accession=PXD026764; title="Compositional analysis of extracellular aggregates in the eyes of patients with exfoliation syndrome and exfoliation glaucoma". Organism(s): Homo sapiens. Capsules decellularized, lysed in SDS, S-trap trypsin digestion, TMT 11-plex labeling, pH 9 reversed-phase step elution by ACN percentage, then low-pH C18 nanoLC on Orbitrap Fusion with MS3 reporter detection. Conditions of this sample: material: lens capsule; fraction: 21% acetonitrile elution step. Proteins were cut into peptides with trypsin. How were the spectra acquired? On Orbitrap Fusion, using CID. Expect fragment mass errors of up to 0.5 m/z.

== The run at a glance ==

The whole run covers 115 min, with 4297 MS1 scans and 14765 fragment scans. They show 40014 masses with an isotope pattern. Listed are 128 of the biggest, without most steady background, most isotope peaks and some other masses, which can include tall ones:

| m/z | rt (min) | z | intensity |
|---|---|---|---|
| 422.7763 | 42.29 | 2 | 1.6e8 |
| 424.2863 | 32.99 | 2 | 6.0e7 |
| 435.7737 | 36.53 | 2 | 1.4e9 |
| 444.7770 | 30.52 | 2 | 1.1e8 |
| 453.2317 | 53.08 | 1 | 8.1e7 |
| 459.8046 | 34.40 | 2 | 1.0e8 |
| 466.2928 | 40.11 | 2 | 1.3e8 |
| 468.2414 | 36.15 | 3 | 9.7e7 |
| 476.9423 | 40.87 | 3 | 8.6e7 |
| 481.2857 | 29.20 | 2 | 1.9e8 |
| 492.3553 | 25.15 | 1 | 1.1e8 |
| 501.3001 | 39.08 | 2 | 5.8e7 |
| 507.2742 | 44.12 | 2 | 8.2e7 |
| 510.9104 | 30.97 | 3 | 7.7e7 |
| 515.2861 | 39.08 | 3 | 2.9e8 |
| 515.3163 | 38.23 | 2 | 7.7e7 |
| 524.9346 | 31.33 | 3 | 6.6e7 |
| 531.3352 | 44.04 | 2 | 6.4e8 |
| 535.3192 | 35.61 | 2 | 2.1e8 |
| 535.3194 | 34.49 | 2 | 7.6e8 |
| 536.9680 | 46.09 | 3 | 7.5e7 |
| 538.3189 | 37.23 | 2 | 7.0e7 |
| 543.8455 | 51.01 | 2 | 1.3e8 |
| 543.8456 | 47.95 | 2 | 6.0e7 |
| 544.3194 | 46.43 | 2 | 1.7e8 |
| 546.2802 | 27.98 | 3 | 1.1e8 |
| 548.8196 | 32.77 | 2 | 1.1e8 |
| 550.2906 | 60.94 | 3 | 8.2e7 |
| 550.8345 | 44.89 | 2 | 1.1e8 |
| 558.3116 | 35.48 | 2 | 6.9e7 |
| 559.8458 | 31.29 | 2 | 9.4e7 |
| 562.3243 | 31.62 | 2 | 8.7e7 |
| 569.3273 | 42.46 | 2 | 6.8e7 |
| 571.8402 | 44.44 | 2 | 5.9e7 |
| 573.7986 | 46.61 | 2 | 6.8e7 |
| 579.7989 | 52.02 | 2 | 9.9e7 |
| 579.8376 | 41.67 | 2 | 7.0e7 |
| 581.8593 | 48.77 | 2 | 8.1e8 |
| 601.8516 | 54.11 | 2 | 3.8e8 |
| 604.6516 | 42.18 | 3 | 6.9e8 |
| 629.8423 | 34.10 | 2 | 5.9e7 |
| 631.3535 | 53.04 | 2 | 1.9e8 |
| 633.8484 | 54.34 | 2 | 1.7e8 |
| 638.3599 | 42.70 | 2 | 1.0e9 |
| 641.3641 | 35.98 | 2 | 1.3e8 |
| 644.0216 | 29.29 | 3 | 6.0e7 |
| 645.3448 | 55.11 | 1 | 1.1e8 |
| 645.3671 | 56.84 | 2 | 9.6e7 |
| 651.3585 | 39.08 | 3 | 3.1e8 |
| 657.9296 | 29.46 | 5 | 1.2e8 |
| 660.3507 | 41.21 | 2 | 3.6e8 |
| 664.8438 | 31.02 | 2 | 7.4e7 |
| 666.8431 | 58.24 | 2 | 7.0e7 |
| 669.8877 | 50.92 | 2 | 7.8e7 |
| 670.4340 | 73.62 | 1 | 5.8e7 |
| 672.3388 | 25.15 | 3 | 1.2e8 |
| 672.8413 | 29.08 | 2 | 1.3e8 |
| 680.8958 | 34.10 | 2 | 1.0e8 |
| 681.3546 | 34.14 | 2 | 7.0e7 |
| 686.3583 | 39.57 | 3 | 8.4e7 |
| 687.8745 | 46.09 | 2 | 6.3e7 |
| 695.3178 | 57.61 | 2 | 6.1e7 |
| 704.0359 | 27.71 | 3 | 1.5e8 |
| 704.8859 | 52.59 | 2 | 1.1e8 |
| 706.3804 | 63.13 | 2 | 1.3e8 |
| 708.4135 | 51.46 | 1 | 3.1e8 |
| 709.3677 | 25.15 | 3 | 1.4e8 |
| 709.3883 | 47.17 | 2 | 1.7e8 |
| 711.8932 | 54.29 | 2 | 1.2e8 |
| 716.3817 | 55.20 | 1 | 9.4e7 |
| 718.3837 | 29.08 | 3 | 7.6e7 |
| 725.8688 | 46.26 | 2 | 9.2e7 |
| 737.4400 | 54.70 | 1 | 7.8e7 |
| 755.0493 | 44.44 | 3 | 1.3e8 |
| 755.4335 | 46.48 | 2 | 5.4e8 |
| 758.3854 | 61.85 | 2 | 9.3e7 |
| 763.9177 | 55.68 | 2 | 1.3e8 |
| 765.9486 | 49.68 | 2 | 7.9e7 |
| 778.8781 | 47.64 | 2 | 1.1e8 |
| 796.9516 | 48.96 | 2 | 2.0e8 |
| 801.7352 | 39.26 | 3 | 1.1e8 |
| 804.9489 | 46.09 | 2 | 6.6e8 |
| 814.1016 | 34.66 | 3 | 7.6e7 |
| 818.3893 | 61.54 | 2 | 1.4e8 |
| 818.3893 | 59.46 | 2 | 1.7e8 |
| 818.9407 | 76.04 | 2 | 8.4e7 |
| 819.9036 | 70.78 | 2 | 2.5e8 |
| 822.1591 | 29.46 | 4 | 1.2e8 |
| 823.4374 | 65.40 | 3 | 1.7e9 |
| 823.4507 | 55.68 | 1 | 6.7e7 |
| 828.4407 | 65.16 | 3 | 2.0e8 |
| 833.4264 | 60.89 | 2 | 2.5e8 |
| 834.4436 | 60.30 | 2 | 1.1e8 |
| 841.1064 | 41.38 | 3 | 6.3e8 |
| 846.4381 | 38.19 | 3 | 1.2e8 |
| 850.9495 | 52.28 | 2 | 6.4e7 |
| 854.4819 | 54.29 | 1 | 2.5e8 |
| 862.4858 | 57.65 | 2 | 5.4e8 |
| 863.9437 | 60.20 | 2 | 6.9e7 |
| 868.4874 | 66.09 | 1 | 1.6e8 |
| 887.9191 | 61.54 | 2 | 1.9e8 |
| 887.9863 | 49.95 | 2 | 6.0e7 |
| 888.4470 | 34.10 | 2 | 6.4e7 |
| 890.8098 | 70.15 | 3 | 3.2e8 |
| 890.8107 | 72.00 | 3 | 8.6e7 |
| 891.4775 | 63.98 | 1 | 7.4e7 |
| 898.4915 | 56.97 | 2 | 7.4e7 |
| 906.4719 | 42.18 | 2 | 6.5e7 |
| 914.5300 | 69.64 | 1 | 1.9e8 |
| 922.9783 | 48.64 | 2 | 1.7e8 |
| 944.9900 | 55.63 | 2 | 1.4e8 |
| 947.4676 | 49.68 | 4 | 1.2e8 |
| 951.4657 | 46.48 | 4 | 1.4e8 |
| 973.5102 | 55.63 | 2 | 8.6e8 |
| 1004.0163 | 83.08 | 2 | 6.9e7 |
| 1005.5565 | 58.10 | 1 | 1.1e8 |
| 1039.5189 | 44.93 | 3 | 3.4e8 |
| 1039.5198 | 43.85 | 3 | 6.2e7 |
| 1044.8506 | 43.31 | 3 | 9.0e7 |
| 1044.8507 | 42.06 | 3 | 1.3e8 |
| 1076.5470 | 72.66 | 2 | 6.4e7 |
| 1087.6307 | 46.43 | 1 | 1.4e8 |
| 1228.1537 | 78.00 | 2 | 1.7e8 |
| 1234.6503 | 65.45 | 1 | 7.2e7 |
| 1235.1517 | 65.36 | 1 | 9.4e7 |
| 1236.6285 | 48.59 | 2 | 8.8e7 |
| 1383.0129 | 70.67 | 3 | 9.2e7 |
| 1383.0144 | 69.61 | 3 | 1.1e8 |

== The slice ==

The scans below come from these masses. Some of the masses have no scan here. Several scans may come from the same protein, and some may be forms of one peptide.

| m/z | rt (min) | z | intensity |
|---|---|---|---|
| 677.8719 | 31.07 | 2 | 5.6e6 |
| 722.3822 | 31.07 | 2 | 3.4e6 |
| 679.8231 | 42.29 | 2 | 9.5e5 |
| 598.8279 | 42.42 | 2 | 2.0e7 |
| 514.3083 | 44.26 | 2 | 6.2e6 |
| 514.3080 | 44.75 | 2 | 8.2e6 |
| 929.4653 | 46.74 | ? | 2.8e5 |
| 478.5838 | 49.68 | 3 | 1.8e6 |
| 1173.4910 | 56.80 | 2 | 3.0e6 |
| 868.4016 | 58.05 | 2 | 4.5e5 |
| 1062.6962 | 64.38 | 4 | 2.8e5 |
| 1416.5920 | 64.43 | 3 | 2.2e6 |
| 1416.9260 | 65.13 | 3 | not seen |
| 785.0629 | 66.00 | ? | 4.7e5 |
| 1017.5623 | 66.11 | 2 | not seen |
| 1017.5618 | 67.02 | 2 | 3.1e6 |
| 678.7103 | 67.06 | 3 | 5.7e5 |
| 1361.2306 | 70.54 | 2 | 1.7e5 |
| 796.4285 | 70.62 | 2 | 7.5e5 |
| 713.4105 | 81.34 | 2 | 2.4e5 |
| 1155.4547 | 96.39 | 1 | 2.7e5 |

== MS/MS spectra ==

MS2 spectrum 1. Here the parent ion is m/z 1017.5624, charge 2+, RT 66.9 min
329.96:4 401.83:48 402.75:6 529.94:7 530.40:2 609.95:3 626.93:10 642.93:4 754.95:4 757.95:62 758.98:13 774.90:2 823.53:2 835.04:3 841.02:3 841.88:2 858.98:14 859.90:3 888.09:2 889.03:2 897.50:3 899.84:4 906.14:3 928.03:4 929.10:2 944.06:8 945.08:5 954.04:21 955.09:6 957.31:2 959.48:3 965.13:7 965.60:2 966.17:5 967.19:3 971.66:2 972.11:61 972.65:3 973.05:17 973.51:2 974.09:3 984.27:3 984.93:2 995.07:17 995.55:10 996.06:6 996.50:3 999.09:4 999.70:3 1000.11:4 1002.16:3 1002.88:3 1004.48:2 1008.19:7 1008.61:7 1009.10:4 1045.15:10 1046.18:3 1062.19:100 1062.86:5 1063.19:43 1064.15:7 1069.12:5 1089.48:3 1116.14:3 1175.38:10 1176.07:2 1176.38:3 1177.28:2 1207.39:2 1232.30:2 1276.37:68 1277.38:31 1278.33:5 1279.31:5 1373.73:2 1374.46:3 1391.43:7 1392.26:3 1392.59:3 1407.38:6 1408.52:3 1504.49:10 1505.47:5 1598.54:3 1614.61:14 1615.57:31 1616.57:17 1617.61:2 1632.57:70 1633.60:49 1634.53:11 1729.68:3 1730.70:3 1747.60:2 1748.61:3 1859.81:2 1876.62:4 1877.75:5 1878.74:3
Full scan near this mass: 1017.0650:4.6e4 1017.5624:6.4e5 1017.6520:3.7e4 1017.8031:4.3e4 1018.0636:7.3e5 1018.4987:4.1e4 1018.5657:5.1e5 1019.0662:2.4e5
Assigned peaks: 401.83 (b2+), 402.75 (b2+ M+1), 529.94 (b3+), 609.95 (y6-NH3+), 626.93 (y6+), 642.93 (b4+), 754.95 (y7+), 757.95 (b5+), 758.98 (b5+ M+1), 841.02 (b6-H2O+), 858.98 (b6+), 859.90 (b6+ M+1), 944.06 (a7+), 954.04 (b7-H2O+), 965.13 (y9+), 972.11 (b7+), 1008.19 (precursor-H2O++), 1045.15 (y10-NH3+), 1046.18 (y10-NH3+ M+1), 1062.19 (y10+), 1069.12 (b8+), 1175.38 (y11+), 1276.37 (y12+), 1277.38 (y12+ M+1), 1279.31 (b10+), 1374.46 (y13-NH3+), 1391.43 (y13+), 1392.26 (y13+ M+1), 1407.38 (b11+), 1408.52 (b11+ M+1), 1504.49 (y14+), 1505.47 (y14+ M+1), 1614.61 (y15-H2O+), 1632.57 (y15+), 1633.60 (y15+ M+1), 1747.60 (y16+)
Peptide: [+229.1629]-GN[+0.9840]QLDTLPPLQGPGQLR
Conf.: highly likely, 85%
Other possibilities: [+229.1629]-GNQ[+0.9840]LDTLPPLQGPGQLR - less likely, 15%
From: Chondroadherin-like protein (CHADL, Q6NUI6)

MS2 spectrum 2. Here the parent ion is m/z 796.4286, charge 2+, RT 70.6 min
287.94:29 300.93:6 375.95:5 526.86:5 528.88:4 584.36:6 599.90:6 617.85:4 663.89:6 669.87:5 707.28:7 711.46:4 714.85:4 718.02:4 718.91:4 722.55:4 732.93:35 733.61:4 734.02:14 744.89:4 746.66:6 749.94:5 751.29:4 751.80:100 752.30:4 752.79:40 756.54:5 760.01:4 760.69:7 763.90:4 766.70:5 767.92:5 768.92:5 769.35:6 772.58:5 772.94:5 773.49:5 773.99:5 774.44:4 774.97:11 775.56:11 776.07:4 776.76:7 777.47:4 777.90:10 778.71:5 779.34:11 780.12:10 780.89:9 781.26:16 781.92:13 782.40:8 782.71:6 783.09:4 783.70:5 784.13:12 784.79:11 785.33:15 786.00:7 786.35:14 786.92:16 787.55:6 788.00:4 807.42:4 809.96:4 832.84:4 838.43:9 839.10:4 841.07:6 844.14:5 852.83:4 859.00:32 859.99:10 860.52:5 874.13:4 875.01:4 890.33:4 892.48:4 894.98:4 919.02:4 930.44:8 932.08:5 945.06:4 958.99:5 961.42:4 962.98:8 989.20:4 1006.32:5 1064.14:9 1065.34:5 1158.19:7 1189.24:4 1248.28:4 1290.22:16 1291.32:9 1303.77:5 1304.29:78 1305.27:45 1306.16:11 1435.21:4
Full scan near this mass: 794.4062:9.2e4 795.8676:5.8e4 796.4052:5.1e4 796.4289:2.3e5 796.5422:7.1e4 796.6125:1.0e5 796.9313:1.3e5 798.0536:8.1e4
Assigned peaks: 287.94 (y2+), 599.90 (b4-H2O+), 732.93 (b5+), 841.07 (y7-H2O+), 859.00 (y7+), 859.99 (y7+ M+1), 945.06 (b7-H2O+), 962.98 (b7+), 1158.19 (y10+), 1189.24 (b9+), 1304.29 (b10+)
Peptide: [+229.1629]-GFPSDTQ[+0.9840]LLDLR
Conf.: more likely than not, 75%
Other possibilities: other - less likely, 25%
From: Chondroadherin-like protein (CHADL, Q6NUI6), if the peptide is right

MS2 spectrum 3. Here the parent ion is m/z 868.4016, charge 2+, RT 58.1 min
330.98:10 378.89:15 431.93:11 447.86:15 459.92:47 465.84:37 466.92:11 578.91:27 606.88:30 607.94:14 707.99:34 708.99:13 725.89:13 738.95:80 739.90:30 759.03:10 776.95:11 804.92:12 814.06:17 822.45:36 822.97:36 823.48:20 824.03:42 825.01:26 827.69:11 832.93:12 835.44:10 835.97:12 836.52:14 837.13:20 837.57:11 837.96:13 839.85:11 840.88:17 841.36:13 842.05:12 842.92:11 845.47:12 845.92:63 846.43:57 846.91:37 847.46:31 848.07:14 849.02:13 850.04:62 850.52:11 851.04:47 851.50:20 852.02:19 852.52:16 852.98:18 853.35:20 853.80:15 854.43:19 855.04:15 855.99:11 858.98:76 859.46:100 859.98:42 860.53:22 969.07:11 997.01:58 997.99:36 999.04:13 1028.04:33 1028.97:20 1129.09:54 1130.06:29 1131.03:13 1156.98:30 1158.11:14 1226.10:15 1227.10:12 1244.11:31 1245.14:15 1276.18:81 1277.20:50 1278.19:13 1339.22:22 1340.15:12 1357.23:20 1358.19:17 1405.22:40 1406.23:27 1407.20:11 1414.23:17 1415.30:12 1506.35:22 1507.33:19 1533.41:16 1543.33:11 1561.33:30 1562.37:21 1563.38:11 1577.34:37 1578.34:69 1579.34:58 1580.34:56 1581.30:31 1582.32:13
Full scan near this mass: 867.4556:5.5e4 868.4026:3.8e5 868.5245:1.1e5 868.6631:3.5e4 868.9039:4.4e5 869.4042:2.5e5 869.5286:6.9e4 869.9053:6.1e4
Assigned peaks: 330.98 (b1+), 378.89 (y3+), 431.93 (a2+), 459.92 (b2+), 578.91 (y5+ or a3+), 606.88 (b3+), 607.94 (b3+ M+1), 707.99 (b4+), 708.99 (b4+ M+1), 738.95 (y6+), 739.90 (y6+ M+1), 850.04 (b5-H2O+), 858.98 (precursor-H2O++), 969.07 (a6+), 997.01 (b6+), 997.99 (b6+ M+1), 1028.04 (y8+), 1028.97 (y8+ M+1), 1129.09 (y9+), 1130.06 (y9+ M+1), 1226.10 (b8-H2O+), 1227.10 (b8-H2O+ M+1), 1244.11 (b8+), 1245.14 (b8+ M+1), 1276.18 (y10+), 1277.20 (y10+ M+1), 1339.22 (b9-H2O+), 1340.15 (b9-H2O+ M+1), 1357.23 (b9+), 1358.19 (b9+ M+1), 1405.22 (y11+), 1406.23 (y11+ M+1), 1414.23 (b10+), 1415.30 (b10+ M+1), 1543.33 (b11-H2O+), 1561.33 (b11+), 1562.37 (b11+ M+1)
Peptide: [+229.1629]-TQ[+0.9840]FTC[+57.0215]EC[+57.0215]SIGFR
Conf.: almost certain, 99%
From: Nidogen-1 (NID1, P14543)

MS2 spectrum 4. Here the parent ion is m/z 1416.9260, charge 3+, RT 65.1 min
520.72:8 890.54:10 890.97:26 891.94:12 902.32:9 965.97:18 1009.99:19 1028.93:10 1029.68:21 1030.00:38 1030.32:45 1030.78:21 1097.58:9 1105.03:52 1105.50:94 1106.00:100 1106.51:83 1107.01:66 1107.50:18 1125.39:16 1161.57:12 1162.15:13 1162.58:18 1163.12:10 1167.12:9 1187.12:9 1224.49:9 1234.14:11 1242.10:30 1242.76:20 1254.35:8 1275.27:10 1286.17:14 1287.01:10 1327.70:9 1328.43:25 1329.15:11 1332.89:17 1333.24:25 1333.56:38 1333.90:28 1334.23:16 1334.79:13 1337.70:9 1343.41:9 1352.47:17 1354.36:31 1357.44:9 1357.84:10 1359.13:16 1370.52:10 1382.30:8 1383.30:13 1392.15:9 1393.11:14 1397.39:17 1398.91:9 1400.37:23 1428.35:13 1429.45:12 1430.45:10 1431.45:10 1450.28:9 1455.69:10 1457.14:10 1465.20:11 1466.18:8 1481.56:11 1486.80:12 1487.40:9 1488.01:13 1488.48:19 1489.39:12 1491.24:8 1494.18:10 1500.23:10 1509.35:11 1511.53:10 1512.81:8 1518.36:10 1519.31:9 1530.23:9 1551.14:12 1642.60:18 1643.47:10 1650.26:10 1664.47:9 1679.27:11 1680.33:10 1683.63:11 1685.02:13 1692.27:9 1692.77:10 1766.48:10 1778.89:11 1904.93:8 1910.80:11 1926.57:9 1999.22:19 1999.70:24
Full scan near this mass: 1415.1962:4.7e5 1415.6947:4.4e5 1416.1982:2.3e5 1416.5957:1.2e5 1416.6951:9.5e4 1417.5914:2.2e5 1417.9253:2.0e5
Assigned peaks: 1028.93 (y18++), 1106.00 (y20++), 1162.58 (y21++), 1242.10 (y22++ or b21++), 1286.17 (y23++), 1428.35 (b25++), 1642.60 (y30++), 1679.27 (b29++), 1692.77 (y31++), 1910.80 (y34++)
Peptide: [+229.1629]-AQC[+57.0215]IYTGGSSYTC[+57.0215]SC[+57.0215]LPGFSGDGQAC[+57.0215]QDVDEC[+57.0215]Q[+0.9840]PSR
Conf.: less likely, 25%
Other possibilities: [+229.1629]-AQC[+57.0215]IYTGGSSYTC[+57.0215]SC[+57.0215]LPGFSGDGQAC[+57.0215]QDVDEC[+57.0215]QPSR selected as M+1 - less likely, 25%; [+229.1629]-AQC[+57.0215]IYTGGSSYTC[+57.0215]SC[+57.0215]LPGFSGDGQAC[+57.0215]Q[+0.9840]DVDEC[+57.0215]QPSR - less likely, 20%; [+229.1629]-AQC[+57.0215]IYTGGSSYTC[+57.0215]SC[+57.0215]LPGFSGDGQ[+0.9840]AC[+57.0215]QDVDEC[+57.0215]QPSR - less likely, 5%; other - less likely, 25%
From: Nidogen-1 (NID1, P14543), if the peptide is right

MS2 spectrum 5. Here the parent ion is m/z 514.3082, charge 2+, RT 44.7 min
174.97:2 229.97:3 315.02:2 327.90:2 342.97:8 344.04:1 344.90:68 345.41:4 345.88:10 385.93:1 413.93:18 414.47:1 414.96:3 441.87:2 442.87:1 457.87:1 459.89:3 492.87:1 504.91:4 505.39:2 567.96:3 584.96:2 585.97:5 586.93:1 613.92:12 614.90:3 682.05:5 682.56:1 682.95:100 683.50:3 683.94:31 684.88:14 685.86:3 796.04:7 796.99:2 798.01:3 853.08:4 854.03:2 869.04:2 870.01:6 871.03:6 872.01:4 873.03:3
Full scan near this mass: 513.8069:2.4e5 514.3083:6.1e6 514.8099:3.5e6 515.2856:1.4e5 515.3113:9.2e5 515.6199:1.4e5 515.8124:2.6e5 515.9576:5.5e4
Assigned peaks: 315.02 (a1+), 342.97 (b1+), 344.90 (y3+), 413.93 (b2+), 441.87 (y4-H2O+), 459.89 (y4+), 504.91 (precursor-H2O++), 567.96 (b4+), 613.92 (y6+), 614.90 (y6+ M+1), 682.95 (b5+), 796.04 (b6+), 796.99 (b6+ M+1), 853.08 (b7+), 854.03 (b7+ M+1)
Peptide: [+229.1629]-LAPGDLGR
Conf.: highly likely, 95%
From: Chondroadherin-like protein (CHADL, Q6NUI6)

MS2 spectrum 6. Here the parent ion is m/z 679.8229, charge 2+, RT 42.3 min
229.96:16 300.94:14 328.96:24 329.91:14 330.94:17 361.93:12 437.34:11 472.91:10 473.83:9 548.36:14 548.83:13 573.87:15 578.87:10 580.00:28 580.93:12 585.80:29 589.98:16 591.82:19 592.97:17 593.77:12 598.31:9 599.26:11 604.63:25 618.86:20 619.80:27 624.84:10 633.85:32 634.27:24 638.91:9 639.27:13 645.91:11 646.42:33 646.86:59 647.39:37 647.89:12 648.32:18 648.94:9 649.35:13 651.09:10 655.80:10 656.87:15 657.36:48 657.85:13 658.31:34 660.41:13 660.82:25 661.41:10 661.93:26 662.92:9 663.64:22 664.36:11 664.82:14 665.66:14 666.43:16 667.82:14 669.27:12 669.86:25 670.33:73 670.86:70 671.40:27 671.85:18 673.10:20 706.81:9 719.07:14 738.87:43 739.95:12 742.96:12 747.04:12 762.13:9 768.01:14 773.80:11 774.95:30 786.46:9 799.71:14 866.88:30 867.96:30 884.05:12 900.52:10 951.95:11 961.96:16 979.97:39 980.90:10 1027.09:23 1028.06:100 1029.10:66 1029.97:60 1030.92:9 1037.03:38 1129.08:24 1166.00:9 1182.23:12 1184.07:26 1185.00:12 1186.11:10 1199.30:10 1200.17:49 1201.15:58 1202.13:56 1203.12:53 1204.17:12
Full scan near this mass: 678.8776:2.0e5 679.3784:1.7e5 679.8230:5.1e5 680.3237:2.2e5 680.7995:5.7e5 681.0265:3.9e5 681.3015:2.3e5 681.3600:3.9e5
Against scan 3, this peptide measures about 377.16 Da lighter. Recurring here: scan 3's b1+, y6+ and y8+. Moved by the same mass: scan 3's b6+ to 619.80 (b3+ here), b8+ to 866.88 (b5+ here), b9+ to 979.97 (b6+ here), b10+ to 1037.03 (b7+ here), b11+ to 1184.07 (b8+ here).
Assigned peaks: 330.94 (b1+), 472.91 (b2-H2O+), 578.87 (y5+), 591.82 (a3+), 619.80 (b3+), 670.33 (precursor-H2O++), 738.87 (y6+), 739.95 (y6+ M+1), 866.88 (b5+), 867.96 (y7+), 961.96 (b6-H2O+), 979.97 (b6+), 980.90 (b6+ M+1), 1028.06 (y8+), 1029.10 (y8+ M+1), 1037.03 (b7+), 1184.07 (b8+), 1185.00 (b8+ M+1)
Peptide: [+229.1629]-TC[+57.0215]EC[+57.0215]SIGFR
Conf.: almost certain, 99%
From: Nidogen-1 (NID1, P14543)

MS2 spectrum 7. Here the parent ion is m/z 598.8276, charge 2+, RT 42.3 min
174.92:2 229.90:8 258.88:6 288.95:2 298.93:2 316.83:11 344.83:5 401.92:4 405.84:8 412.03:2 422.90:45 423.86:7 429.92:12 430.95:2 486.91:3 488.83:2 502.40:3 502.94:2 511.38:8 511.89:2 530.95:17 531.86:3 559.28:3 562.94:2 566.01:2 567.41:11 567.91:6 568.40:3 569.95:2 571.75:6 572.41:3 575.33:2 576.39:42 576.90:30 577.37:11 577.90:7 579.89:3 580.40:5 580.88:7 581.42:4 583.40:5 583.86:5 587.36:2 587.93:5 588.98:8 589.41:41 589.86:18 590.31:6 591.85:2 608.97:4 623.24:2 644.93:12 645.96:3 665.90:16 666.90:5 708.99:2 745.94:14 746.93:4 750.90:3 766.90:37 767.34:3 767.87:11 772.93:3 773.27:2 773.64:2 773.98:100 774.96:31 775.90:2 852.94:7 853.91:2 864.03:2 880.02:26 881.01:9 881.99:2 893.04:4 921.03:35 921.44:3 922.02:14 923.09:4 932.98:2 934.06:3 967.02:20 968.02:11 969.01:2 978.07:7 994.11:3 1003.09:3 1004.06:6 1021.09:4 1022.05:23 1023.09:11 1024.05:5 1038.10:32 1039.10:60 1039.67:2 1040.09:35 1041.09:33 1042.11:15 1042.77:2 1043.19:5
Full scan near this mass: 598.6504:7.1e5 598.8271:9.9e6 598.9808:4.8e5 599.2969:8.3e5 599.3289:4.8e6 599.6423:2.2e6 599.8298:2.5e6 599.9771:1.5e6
Assigned peaks: 316.83 (b1+), 401.92 (a2+), 405.84 (y3-NH3+), 412.03 (b2-H2O+), 422.90 (y3+), 423.86 (y3+ M+1), 429.92 (b2+), 430.95 (b2+ M+1), 502.94 (a3+), 530.95 (b3+), 531.86 (b3+ M+1), 569.95 (b4-H2O+), 587.93 (b4+), 589.41 (precursor-H2O++), 591.85 (y5-NH3+), 608.97 (y5+), 644.93 (b5+), 645.96 (b5+ M+1), 665.90 (y6+), 666.90 (y6+ M+1), 766.90 (y7+), 773.98 (b6+), 774.96 (b6+ M+1), 880.02 (y8+), 881.01 (y8+ M+1), 921.03 (b7+), 1004.06 (b8-H2O+), 1022.05 (b8+), 1023.09 (b8+ M+1)
Peptide: [+229.1629]-SITGGEFTR
Conf.: almost certain, 99%
From: Nidogen-1 (NID1, P14543)

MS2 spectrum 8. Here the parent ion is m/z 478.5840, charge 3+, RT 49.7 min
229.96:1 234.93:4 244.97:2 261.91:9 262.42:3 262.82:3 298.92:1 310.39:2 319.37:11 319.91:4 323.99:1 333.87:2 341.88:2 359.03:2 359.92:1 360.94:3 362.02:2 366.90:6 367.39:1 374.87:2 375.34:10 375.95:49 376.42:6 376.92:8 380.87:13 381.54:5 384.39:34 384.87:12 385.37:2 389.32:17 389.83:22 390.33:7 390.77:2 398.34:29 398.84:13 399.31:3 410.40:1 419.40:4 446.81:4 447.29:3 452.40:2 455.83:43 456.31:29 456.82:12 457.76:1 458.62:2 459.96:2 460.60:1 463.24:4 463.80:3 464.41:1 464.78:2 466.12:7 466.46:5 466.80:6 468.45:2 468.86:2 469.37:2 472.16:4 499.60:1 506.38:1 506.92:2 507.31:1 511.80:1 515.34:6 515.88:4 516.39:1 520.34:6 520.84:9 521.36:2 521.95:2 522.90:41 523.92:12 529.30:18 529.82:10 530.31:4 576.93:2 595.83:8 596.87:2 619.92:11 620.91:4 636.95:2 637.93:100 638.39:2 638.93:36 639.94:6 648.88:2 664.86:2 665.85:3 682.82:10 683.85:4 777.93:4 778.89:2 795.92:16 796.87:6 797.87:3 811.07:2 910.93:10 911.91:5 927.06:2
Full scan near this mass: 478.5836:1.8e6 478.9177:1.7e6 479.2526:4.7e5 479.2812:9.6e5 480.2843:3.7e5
Assigned peaks: 261.91 (y2++), 319.37 (y3++), 375.95 (y1+), 389.32 (b7-H2O++), 398.34 (b7++), 419.40 (y5++), 455.83 (b8++), 520.84 (b9-NH3++ or b9-H2O++), 522.90 (y2+), 523.92 (y2+ M+1), 529.30 (b9++), 595.83 (b5+), 596.87 (b5+ M+1), 619.92 (y3-H2O+), 637.93 (y3+), 682.82 (b6+), 683.85 (b6+ M+1), 795.92 (b7+), 796.87 (b7+ M+1), 910.93 (b8+), 911.91 (b8+ M+1)
Peptide: SGHWQSIDFK[+229.1629]
Conf.: highly likely, 85%
Other possibilities: other - less likely, 15%
From: Growth/differentiation factor 11 (GDF11, O95390)

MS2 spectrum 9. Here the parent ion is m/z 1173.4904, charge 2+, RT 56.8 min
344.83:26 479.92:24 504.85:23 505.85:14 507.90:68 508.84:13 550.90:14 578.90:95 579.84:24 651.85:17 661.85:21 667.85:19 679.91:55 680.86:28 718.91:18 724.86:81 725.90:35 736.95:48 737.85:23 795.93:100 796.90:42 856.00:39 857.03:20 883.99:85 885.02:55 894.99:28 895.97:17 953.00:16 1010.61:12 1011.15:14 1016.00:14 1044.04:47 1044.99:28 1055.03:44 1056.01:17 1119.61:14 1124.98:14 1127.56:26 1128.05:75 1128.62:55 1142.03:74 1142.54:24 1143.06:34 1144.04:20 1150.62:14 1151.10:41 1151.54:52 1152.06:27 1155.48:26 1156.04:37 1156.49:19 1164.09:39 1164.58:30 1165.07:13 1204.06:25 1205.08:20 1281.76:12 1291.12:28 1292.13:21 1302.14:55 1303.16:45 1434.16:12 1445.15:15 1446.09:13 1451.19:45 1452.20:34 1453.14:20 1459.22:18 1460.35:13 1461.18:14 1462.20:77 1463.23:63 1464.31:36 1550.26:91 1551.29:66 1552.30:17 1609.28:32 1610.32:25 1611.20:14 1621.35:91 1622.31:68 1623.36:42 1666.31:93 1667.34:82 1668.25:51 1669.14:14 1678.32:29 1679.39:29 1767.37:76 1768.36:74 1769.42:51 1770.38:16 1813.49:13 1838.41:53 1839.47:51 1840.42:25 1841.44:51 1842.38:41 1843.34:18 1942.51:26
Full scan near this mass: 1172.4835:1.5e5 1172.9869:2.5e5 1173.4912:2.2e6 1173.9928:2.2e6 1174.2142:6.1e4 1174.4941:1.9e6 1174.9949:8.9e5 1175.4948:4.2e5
Assigned peaks: 344.83 (b1+), 479.92 (a2+), 504.85 (y5+), 507.90 (b2+), 508.84 (b2+ M+1), 550.90 (a3+), 578.90 (b3+), 579.84 (b3+ M+1), 667.85 (y6+), 679.91 (b4+), 680.86 (b4+ M+1), 724.86 (y7+), 725.90 (y7+ M+1), 736.95 (b5+), 737.85 (b5+ M+1), 795.93 (y8+), 796.90 (y8+ M+1), 883.99 (y16++ or b6+), 894.99 (y9+), 895.97 (y9+ M+1), 1044.04 (b7+), 1044.99 (b7+ M+1), 1055.03 (y10+), 1056.01 (y10+ M+1), 1142.03 (y11+), 1164.09 (precursor-H2O++), 1204.06 (b8+), 1205.08 (b8+ M+1), 1291.12 (b9+), 1292.13 (b9+ M+1), 1302.14 (y12+), 1303.16 (y12+ M+1), 1445.15 (y13-NH3+), 1446.09 (y13-NH3+ M+1), 1451.19 (b10+), 1452.20 (b10+ M+1), 1462.20 (y13+), 1463.23 (y13+ M+1), 1550.26 (b11+), 1551.29 (b11+ M+1), 1609.28 (y14+), 1610.32 (y14+ M+1), 1621.35 (b12+), 1622.31 (b12+ M+1), 1666.31 (y15+), 1667.34 (y15+ M+1), 1678.32 (b13+), 1679.39 (b13+ M+1), 1767.37 (y16+), 1768.36 (y16+ M+1), 1838.41 (y17+), 1839.47 (y17+ M+1), 1841.44 (b14+), 1842.38 (b14+ M+1), 1942.51 (b15+)
Peptide: [+229.1629]-DYATGFC[+57.0215]C[+57.0215]SC[+57.0215]VAGYTGN[+0.9840]GR
Conf.: highly likely, 85%
Other possibilities: other - less likely, 15%
From: Nidogen-1 (NID1, P14543)

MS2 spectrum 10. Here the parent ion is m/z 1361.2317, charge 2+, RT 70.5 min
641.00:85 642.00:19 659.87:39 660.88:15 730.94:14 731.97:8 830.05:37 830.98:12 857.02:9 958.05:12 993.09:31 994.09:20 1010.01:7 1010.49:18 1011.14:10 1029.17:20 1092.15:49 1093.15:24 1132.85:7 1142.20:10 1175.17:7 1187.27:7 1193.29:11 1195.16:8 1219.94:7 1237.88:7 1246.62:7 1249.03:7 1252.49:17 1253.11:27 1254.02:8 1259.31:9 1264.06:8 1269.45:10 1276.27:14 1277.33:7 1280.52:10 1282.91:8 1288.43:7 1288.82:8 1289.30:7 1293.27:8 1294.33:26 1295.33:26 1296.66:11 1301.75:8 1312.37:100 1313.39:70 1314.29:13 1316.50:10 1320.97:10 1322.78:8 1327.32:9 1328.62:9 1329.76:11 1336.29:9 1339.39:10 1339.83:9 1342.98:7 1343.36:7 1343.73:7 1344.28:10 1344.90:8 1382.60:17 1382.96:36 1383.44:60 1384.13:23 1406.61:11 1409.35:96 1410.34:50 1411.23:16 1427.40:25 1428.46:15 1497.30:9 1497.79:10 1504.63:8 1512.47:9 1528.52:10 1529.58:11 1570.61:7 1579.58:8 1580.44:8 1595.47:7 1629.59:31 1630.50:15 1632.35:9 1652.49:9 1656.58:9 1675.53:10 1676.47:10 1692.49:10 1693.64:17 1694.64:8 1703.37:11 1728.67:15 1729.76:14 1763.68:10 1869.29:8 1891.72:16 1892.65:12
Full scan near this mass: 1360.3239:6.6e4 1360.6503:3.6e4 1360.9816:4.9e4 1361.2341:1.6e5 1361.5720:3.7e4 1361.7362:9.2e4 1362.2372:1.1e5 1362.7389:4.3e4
Assigned peaks: 641.00 (y4+), 659.87 (b4+), 660.88 (b4+ M+1), 730.94 (b5+), 731.97 (b5+ M+1), 830.05 (b6+), 830.98 (b6+ M+1), 857.02 (y6+), 958.05 (y7+), 993.09 (b7+), 994.09 (b7+ M+1), 1029.17 (y8+), 1092.15 (b8+), 1093.15 (b8+ M+1), 1142.20 (y9+), 1175.17 (b9-H2O+), 1193.29 (b9+), 1276.27 (b10-H2O+), 1277.33 (b10-H2O+ M+1), 1294.33 (b10+), 1312.37 (y11+), 1313.39 (y11+ M+1), 1409.35 (b11+), 1410.34 (b11+ M+1), 1427.40 (y12+), 1428.46 (y12+ M+1), 1528.52 (y13+), 1529.58 (y13+ M+1), 1579.58 (b13+), 1580.44 (b13+ M+1), 1629.59 (y14+), 1630.50 (y14+ M+1), 1675.53 (b14-NH3+), 1676.47 (b14-NH3+ M+1), 1692.49 (b14+), 1728.67 (y15+), 1729.76 (y15+ M+1), 1763.68 (b15+), 1891.72 (y16+), 1892.65 (y16+ M+1)
Peptide: [+229.1629]-SDIDAVYVTTN[+0.9840]GIIATSEPPAK[+229.1629]
Conf.: highly likely, 95%
From: Nidogen-1 (NID1, P14543)

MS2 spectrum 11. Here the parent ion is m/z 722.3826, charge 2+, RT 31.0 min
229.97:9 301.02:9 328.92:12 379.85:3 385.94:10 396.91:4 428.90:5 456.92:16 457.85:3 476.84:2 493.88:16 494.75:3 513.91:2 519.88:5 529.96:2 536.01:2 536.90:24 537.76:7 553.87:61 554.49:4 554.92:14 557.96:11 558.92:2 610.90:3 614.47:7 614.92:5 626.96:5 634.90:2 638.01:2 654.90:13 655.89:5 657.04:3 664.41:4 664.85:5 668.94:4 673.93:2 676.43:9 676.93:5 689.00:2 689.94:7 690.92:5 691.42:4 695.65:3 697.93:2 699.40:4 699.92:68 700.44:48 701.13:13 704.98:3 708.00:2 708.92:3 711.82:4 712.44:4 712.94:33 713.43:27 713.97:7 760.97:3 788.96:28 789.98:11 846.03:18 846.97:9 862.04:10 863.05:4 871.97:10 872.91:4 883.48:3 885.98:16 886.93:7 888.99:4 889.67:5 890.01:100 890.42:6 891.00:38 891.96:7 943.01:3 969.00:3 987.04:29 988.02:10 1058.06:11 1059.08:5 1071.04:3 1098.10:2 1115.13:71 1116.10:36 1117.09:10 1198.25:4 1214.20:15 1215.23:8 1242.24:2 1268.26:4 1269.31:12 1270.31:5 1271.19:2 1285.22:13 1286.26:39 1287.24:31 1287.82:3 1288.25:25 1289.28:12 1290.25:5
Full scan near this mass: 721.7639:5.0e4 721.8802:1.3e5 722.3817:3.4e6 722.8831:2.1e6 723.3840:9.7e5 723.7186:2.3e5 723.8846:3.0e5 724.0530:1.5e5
Assigned peaks: 301.02 (a1+), 328.92 (b1+), 385.94 (b2+), 428.90 (a3+), 456.92 (b3+ or y4+), 493.88 (y9++), 529.96 (a4+), 536.90 (y5-NH3+), 537.76 (y5-NH3+ M+1), 553.87 (y5+), 557.96 (b4+), 558.92 (b4+ M+1), 638.01 (y6-NH3+), 654.90 (y6+), 655.89 (y6+ M+1), 689.94 (a5+), 699.92 (b5-H2O+), 708.00 (y7-H2O+), 708.92 (y7-NH3+), 712.94 (precursor-H2O++), 788.96 (b6+), 789.98 (b6+ M+1), 862.04 (a7+), 871.97 (b7-H2O+), 872.91 (b7-H2O+ M+1), 885.98 (y8+), 886.93 (y8+ M+1), 890.01 (b7+), 987.04 (y9+ or b8+), 1058.06 (y10+), 1059.08 (y10+ M+1), 1098.10 (y11-NH3+), 1115.13 (y11+), 1116.10 (y11+ M+1), 1198.25 (b10+), 1269.31 (b11+), 1270.31 (b11+ M+1)
Peptide: [+229.1629]-VGATC[+57.0215]ATPPNAR
Conf.: almost certain, 98%
From: Chondroadherin-like protein (CHADL, Q6NUI6)

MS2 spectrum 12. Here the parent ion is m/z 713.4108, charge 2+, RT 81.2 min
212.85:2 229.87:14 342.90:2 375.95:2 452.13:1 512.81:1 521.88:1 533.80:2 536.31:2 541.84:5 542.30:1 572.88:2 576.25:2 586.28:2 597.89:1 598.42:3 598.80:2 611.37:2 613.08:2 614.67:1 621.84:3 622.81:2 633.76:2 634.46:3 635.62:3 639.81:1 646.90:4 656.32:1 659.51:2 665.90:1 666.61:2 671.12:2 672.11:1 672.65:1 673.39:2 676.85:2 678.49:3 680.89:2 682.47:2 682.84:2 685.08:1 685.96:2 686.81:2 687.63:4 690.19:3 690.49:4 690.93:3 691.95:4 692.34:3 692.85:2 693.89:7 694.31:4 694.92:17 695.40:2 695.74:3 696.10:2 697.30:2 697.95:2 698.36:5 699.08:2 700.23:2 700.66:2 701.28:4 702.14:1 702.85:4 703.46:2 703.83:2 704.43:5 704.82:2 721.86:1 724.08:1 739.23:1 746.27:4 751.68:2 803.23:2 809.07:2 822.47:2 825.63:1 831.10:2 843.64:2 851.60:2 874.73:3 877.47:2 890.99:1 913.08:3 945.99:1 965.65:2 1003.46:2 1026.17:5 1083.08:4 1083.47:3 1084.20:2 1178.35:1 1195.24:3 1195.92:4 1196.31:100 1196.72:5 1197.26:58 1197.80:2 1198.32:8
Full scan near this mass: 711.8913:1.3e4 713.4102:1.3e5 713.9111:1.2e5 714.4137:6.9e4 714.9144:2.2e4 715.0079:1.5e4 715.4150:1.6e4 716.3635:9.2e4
Assigned peaks: no ion series assigned
Peptide: no confident match

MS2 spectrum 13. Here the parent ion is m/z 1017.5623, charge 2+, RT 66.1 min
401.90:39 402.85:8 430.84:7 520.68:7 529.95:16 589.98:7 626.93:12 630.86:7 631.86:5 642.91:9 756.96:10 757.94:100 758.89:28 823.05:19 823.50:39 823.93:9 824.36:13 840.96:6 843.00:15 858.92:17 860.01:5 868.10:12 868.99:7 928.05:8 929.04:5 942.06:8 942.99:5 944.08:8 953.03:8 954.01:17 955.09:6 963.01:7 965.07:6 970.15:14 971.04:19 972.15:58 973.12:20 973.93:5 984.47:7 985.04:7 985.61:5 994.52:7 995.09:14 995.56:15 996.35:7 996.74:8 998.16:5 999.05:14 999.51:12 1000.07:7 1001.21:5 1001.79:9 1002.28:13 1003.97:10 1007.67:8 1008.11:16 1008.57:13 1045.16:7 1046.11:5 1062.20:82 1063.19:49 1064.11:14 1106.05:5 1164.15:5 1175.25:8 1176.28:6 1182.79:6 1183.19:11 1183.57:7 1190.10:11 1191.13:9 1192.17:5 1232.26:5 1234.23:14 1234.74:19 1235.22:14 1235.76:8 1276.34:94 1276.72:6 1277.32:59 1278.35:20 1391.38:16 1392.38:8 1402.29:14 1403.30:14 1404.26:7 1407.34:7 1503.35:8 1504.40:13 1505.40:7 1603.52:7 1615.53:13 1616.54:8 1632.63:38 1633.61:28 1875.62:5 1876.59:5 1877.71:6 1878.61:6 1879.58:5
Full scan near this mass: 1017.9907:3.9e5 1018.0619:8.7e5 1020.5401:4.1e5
Same precursor as scan 1. The peaks in common include that scan's y6+, y9+, y10+, y11+, y12+, y13+, y14+ and y15+.
Assigned peaks: 401.90 (b2+), 402.85 (b2+ M+1), 529.95 (b3+), 626.93 (y6+), 642.91 (b4+), 757.94 (b5+), 758.89 (b5+ M+1), 840.96 (b6-H2O+), 868.10 (y8+), 868.99 (y8+ M+1), 944.08 (a7+), 954.01 (b7-H2O+), 965.07 (y9+), 972.15 (b7+), 973.12 (b7+ M+1), 1008.11 (precursor-H2O++), 1045.16 (y10-NH3+), 1046.11 (y10-NH3+ M+1), 1062.20 (y10+), 1063.19 (y10+ M+1), 1175.25 (y11+), 1176.28 (y11+ M+1), 1276.34 (y12+), 1391.38 (y13+), 1392.38 (y13+ M+1), 1407.34 (b11+), 1504.40 (y14+), 1505.40 (y14+ M+1), 1615.53 (y15-NH3+), 1616.54 (y15-NH3+ M+1), 1632.63 (y15+), 1633.61 (y15+ M+1)
Peptide: [+229.1629]-GN[+0.9840]QLDTLPPLQGPGQLR
Conf.: more likely than not, 70%
Other possibilities: [+229.1629]-GNQ[+0.9840]LDTLPPLQGPGQLR - less likely, 25%
From: Chondroadherin-like protein (CHADL, Q6NUI6)

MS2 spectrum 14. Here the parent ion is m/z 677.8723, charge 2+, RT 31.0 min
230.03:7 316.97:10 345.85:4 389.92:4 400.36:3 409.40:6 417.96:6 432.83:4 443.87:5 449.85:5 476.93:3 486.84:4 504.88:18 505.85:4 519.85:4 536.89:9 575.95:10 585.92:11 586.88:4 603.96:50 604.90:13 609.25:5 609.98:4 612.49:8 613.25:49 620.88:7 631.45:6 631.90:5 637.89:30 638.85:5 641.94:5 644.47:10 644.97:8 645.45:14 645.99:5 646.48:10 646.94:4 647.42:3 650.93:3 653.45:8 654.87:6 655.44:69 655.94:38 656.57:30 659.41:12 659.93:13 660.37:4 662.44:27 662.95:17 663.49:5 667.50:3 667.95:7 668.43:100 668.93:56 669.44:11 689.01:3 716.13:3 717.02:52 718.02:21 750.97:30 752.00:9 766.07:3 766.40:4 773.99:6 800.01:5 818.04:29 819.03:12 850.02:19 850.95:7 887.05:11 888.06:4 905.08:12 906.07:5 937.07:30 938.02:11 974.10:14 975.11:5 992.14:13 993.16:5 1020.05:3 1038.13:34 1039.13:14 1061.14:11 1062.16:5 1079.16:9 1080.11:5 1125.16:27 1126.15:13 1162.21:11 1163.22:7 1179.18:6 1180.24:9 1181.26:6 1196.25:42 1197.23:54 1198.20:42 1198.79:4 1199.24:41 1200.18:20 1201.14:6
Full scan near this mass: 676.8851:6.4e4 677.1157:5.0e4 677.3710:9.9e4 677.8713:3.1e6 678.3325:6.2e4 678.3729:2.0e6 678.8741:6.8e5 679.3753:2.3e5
Assigned peaks: 316.97 (b1+), 345.85 (y3-NH3+), 389.92 (a2+), 417.96 (b2+), 432.83 (y4-NH3+), 449.85 (y4+), 476.93 (a3+), 486.84 (b3-H2O+), 504.88 (b3+), 505.85 (b3+ M+1), 519.85 (y5-NH3+), 536.89 (y5+), 575.95 (a4+), 585.92 (b4-H2O+), 586.88 (b4-H2O+ M+1), 603.96 (b4+), 604.90 (b4+ M+1), 620.88 (y6-NH3+), 637.89 (y6+), 638.85 (y6+ M+1), 668.43 (precursor-H2O++), 717.02 (b5+), 718.02 (b5+ M+1), 750.97 (y7+), 752.00 (y7+ M+1), 800.01 (b6-H2O+), 818.04 (b6+), 819.03 (b6+ M+1), 850.02 (y8+), 850.95 (y8+ M+1), 887.05 (b7-H2O+), 888.06 (b7-H2O+ M+1), 905.08 (b7+), 906.07 (b7+ M+1), 937.07 (y9+), 938.02 (y9+ M+1), 974.10 (b8-H2O+), 975.11 (b8-H2O+ M+1), 992.14 (b8+), 993.16 (b8+ M+1), 1038.13 (y10+), 1039.13 (y10+ M+1), 1061.14 (b9-H2O+), 1062.16 (b9-H2O+ M+1), 1079.16 (b9+), 1080.11 (b9+ M+1), 1162.21 (b10-H2O+), 1163.22 (b10-H2O+ M+1), 1180.24 (b10+), 1181.26 (b10+ M+1)
Peptide: [+229.1629]-STSVITSSSTR
Conf.: almost certain, 99%
From: Nidogen-1 (NID1, P14543)

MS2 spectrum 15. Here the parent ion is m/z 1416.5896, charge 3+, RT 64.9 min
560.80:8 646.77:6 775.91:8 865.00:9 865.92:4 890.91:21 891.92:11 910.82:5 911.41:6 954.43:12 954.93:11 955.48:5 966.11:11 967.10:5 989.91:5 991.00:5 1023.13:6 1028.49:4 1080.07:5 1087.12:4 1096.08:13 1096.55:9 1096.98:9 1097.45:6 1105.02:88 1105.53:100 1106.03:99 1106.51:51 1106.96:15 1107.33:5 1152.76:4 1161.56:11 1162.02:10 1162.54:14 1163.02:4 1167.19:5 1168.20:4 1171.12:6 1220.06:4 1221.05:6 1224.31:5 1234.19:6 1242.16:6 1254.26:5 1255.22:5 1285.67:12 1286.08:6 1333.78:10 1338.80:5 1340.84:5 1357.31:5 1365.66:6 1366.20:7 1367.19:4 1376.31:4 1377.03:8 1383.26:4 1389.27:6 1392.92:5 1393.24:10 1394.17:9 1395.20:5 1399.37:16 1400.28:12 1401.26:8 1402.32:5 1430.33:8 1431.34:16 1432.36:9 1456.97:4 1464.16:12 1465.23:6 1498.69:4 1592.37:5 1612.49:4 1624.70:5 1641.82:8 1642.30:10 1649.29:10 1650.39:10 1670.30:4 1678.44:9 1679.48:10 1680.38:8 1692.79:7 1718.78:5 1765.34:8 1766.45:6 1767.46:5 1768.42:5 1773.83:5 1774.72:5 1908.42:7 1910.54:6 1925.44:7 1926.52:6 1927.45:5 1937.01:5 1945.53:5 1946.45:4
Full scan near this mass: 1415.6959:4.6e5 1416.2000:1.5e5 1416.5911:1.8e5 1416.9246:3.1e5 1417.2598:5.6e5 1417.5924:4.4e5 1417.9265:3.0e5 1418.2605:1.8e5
Assigned peaks: 775.91 (y6+), 865.00 (b5+), 865.92 (b5+ M+1), 890.91 (y7+), 891.92 (y7+ M+1), 954.93 (y17++), 966.11 (b6+), 967.10 (b6+ M+1), 1023.13 (b7+), 1080.07 (b8+), 1087.12 (y9-H2O+), 1105.02 (y9+), 1105.53 (y20++), 1162.02 (y21++), 1167.19 (b9+), 1254.26 (b10+), 1255.22 (b10+ M+1), 1285.67 (y23++), 1393.24 (y11+), 1394.17 (y11+ M+1), 1399.37 (b11-H2O+), 1400.28 (b11-H2O+ M+1), 1464.16 (y12+), 1465.23 (y12+ M+1), 1592.37 (y13+), 1641.82 (y30++), 1649.29 (y14+), 1650.39 (y14+ M+1), 1678.44 (b13+), 1679.48 (b29++), 1765.34 (b14+), 1766.45 (b14+ M+1), 1925.44 (b15+), 1926.52 (b15+ M+1)
Peptide: [+229.1629]-AQC[+57.0215]IYTGGSSYTC[+57.0215]SC[+57.0215]LPGFSGDGQAC[+57.0215]QDVDEC[+57.0215]QPSR
Conf.: almost certain, 99%
From: Nidogen-1 (NID1, P14543)

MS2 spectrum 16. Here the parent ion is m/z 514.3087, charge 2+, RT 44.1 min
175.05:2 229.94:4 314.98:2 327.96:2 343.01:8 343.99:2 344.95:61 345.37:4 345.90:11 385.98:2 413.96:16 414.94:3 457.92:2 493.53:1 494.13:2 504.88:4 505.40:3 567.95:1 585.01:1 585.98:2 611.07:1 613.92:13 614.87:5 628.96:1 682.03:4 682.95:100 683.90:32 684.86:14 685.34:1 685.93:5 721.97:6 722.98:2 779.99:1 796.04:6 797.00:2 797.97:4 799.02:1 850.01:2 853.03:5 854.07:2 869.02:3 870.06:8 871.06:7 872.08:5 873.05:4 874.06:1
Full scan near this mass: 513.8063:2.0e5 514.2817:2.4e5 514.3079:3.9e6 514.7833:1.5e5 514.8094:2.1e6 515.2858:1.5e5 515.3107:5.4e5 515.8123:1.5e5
The same precursor as scan 5. Shared peaks include scan 5's b1+, b2+, b5+, b6+, b7+, y3+ and y6+.
Assigned peaks: 314.98 (a1+), 343.01 (b1+), 344.95 (y3+), 413.96 (b2+), 414.94 (b2+ M+1), 504.88 (precursor-H2O++), 613.92 (y6+), 614.87 (y6+ M+1), 682.95 (b5+), 683.90 (b5+ M+1), 796.04 (b6+), 797.00 (b6+ M+1), 853.03 (b7+), 854.07 (b7+ M+1)
Peptide: [+229.1629]-LAPGDLGR
Conf.: highly likely, 95%
From: Chondroadherin-like protein (CHADL, Q6NUI6)

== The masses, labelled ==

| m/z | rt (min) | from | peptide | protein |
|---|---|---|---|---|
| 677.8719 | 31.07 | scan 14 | [+229.1629]-STSVITSSSTR | NID1 |
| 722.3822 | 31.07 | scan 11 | [+229.1629]-VGATC[+57.0215]ATPPNAR | CHADL |
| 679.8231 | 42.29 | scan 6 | [+229.1629]-TC[+57.0215]EC[+57.0215]SIGFR | NID1 |
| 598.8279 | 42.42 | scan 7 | [+229.1629]-SITGGEFTR | NID1 |
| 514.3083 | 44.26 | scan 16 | [+229.1629]-LAPGDLGR | CHADL |
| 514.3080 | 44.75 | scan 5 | [+229.1629]-LAPGDLGR | CHADL |
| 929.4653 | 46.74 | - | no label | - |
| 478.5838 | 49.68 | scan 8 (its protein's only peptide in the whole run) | SGHWQSIDFK[+229.1629] | GDF11 (rests on one peptide) |
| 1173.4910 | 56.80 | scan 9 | [+229.1629]-DYATGFC[+57.0215]C[+57.0215]SC[+57.0215]VAGYTGN[+0.9840]GR | NID1 |
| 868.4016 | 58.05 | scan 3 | [+229.1629]-TQ[+0.9840]FTC[+57.0215]EC[+57.0215]SIGFR | NID1 |
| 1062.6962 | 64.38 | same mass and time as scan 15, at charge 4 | [+229.1629]-AQC[+57.0215]IYTGGSSYTC[+57.0215]SC[+57.0215]LPGFSGDGQAC[+57.0215]QDVDEC[+57.0215]QPSR | NID1 |
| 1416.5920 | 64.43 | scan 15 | [+229.1629]-AQC[+57.0215]IYTGGSSYTC[+57.0215]SC[+57.0215]LPGFSGDGQAC[+57.0215]QDVDEC[+57.0215]QPSR | NID1 |
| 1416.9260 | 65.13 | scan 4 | [+229.1629]-AQC[+57.0215]IYTGGSSYTC[+57.0215]SC[+57.0215]LPGFSGDGQAC[+57.0215]QDVDEC[+57.0215]Q[+0.9840]PSR (only a guess) | NID1, if the peptide is right |
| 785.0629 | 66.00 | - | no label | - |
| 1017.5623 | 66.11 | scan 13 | [+229.1629]-GN[+0.9840]QLDTLPPLQGPGQLR (site uncertain) | CHADL |
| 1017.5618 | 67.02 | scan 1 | [+229.1629]-GN[+0.9840]QLDTLPPLQGPGQLR (site uncertain) | CHADL |
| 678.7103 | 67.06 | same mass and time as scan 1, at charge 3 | [+229.1629]-GN[+0.9840]QLDTLPPLQGPGQLR (site uncertain) | CHADL |
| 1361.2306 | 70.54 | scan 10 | [+229.1629]-SDIDAVYVTTN[+0.9840]GIIATSEPPAK[+229.1629] | NID1 |
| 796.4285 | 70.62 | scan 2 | [+229.1629]-GFPSDTQ[+0.9840]LLDLR (uncertain) | CHADL, if the peptide is right |
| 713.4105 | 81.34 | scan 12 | no label | - |
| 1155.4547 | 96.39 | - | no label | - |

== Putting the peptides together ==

- Scans 1, 5, 11, 13 and 16: 3 peptides of Chondroadherin-like protein (CHADL, Q6NUI6). These scans cover residues 287-303, 536-543 and 697-708 of its 762 residues. Scan 2 may belong here too.
- Scans 3, 6, 7, 9, 10, 14 and 15: 7 peptides of Nidogen-1 (NID1, P14543). These scans cover residues 69-90, 405-423, 510-518, 577-587, 691-702 and 775-810 of its 1247 residues. Scan 4 may belong here too.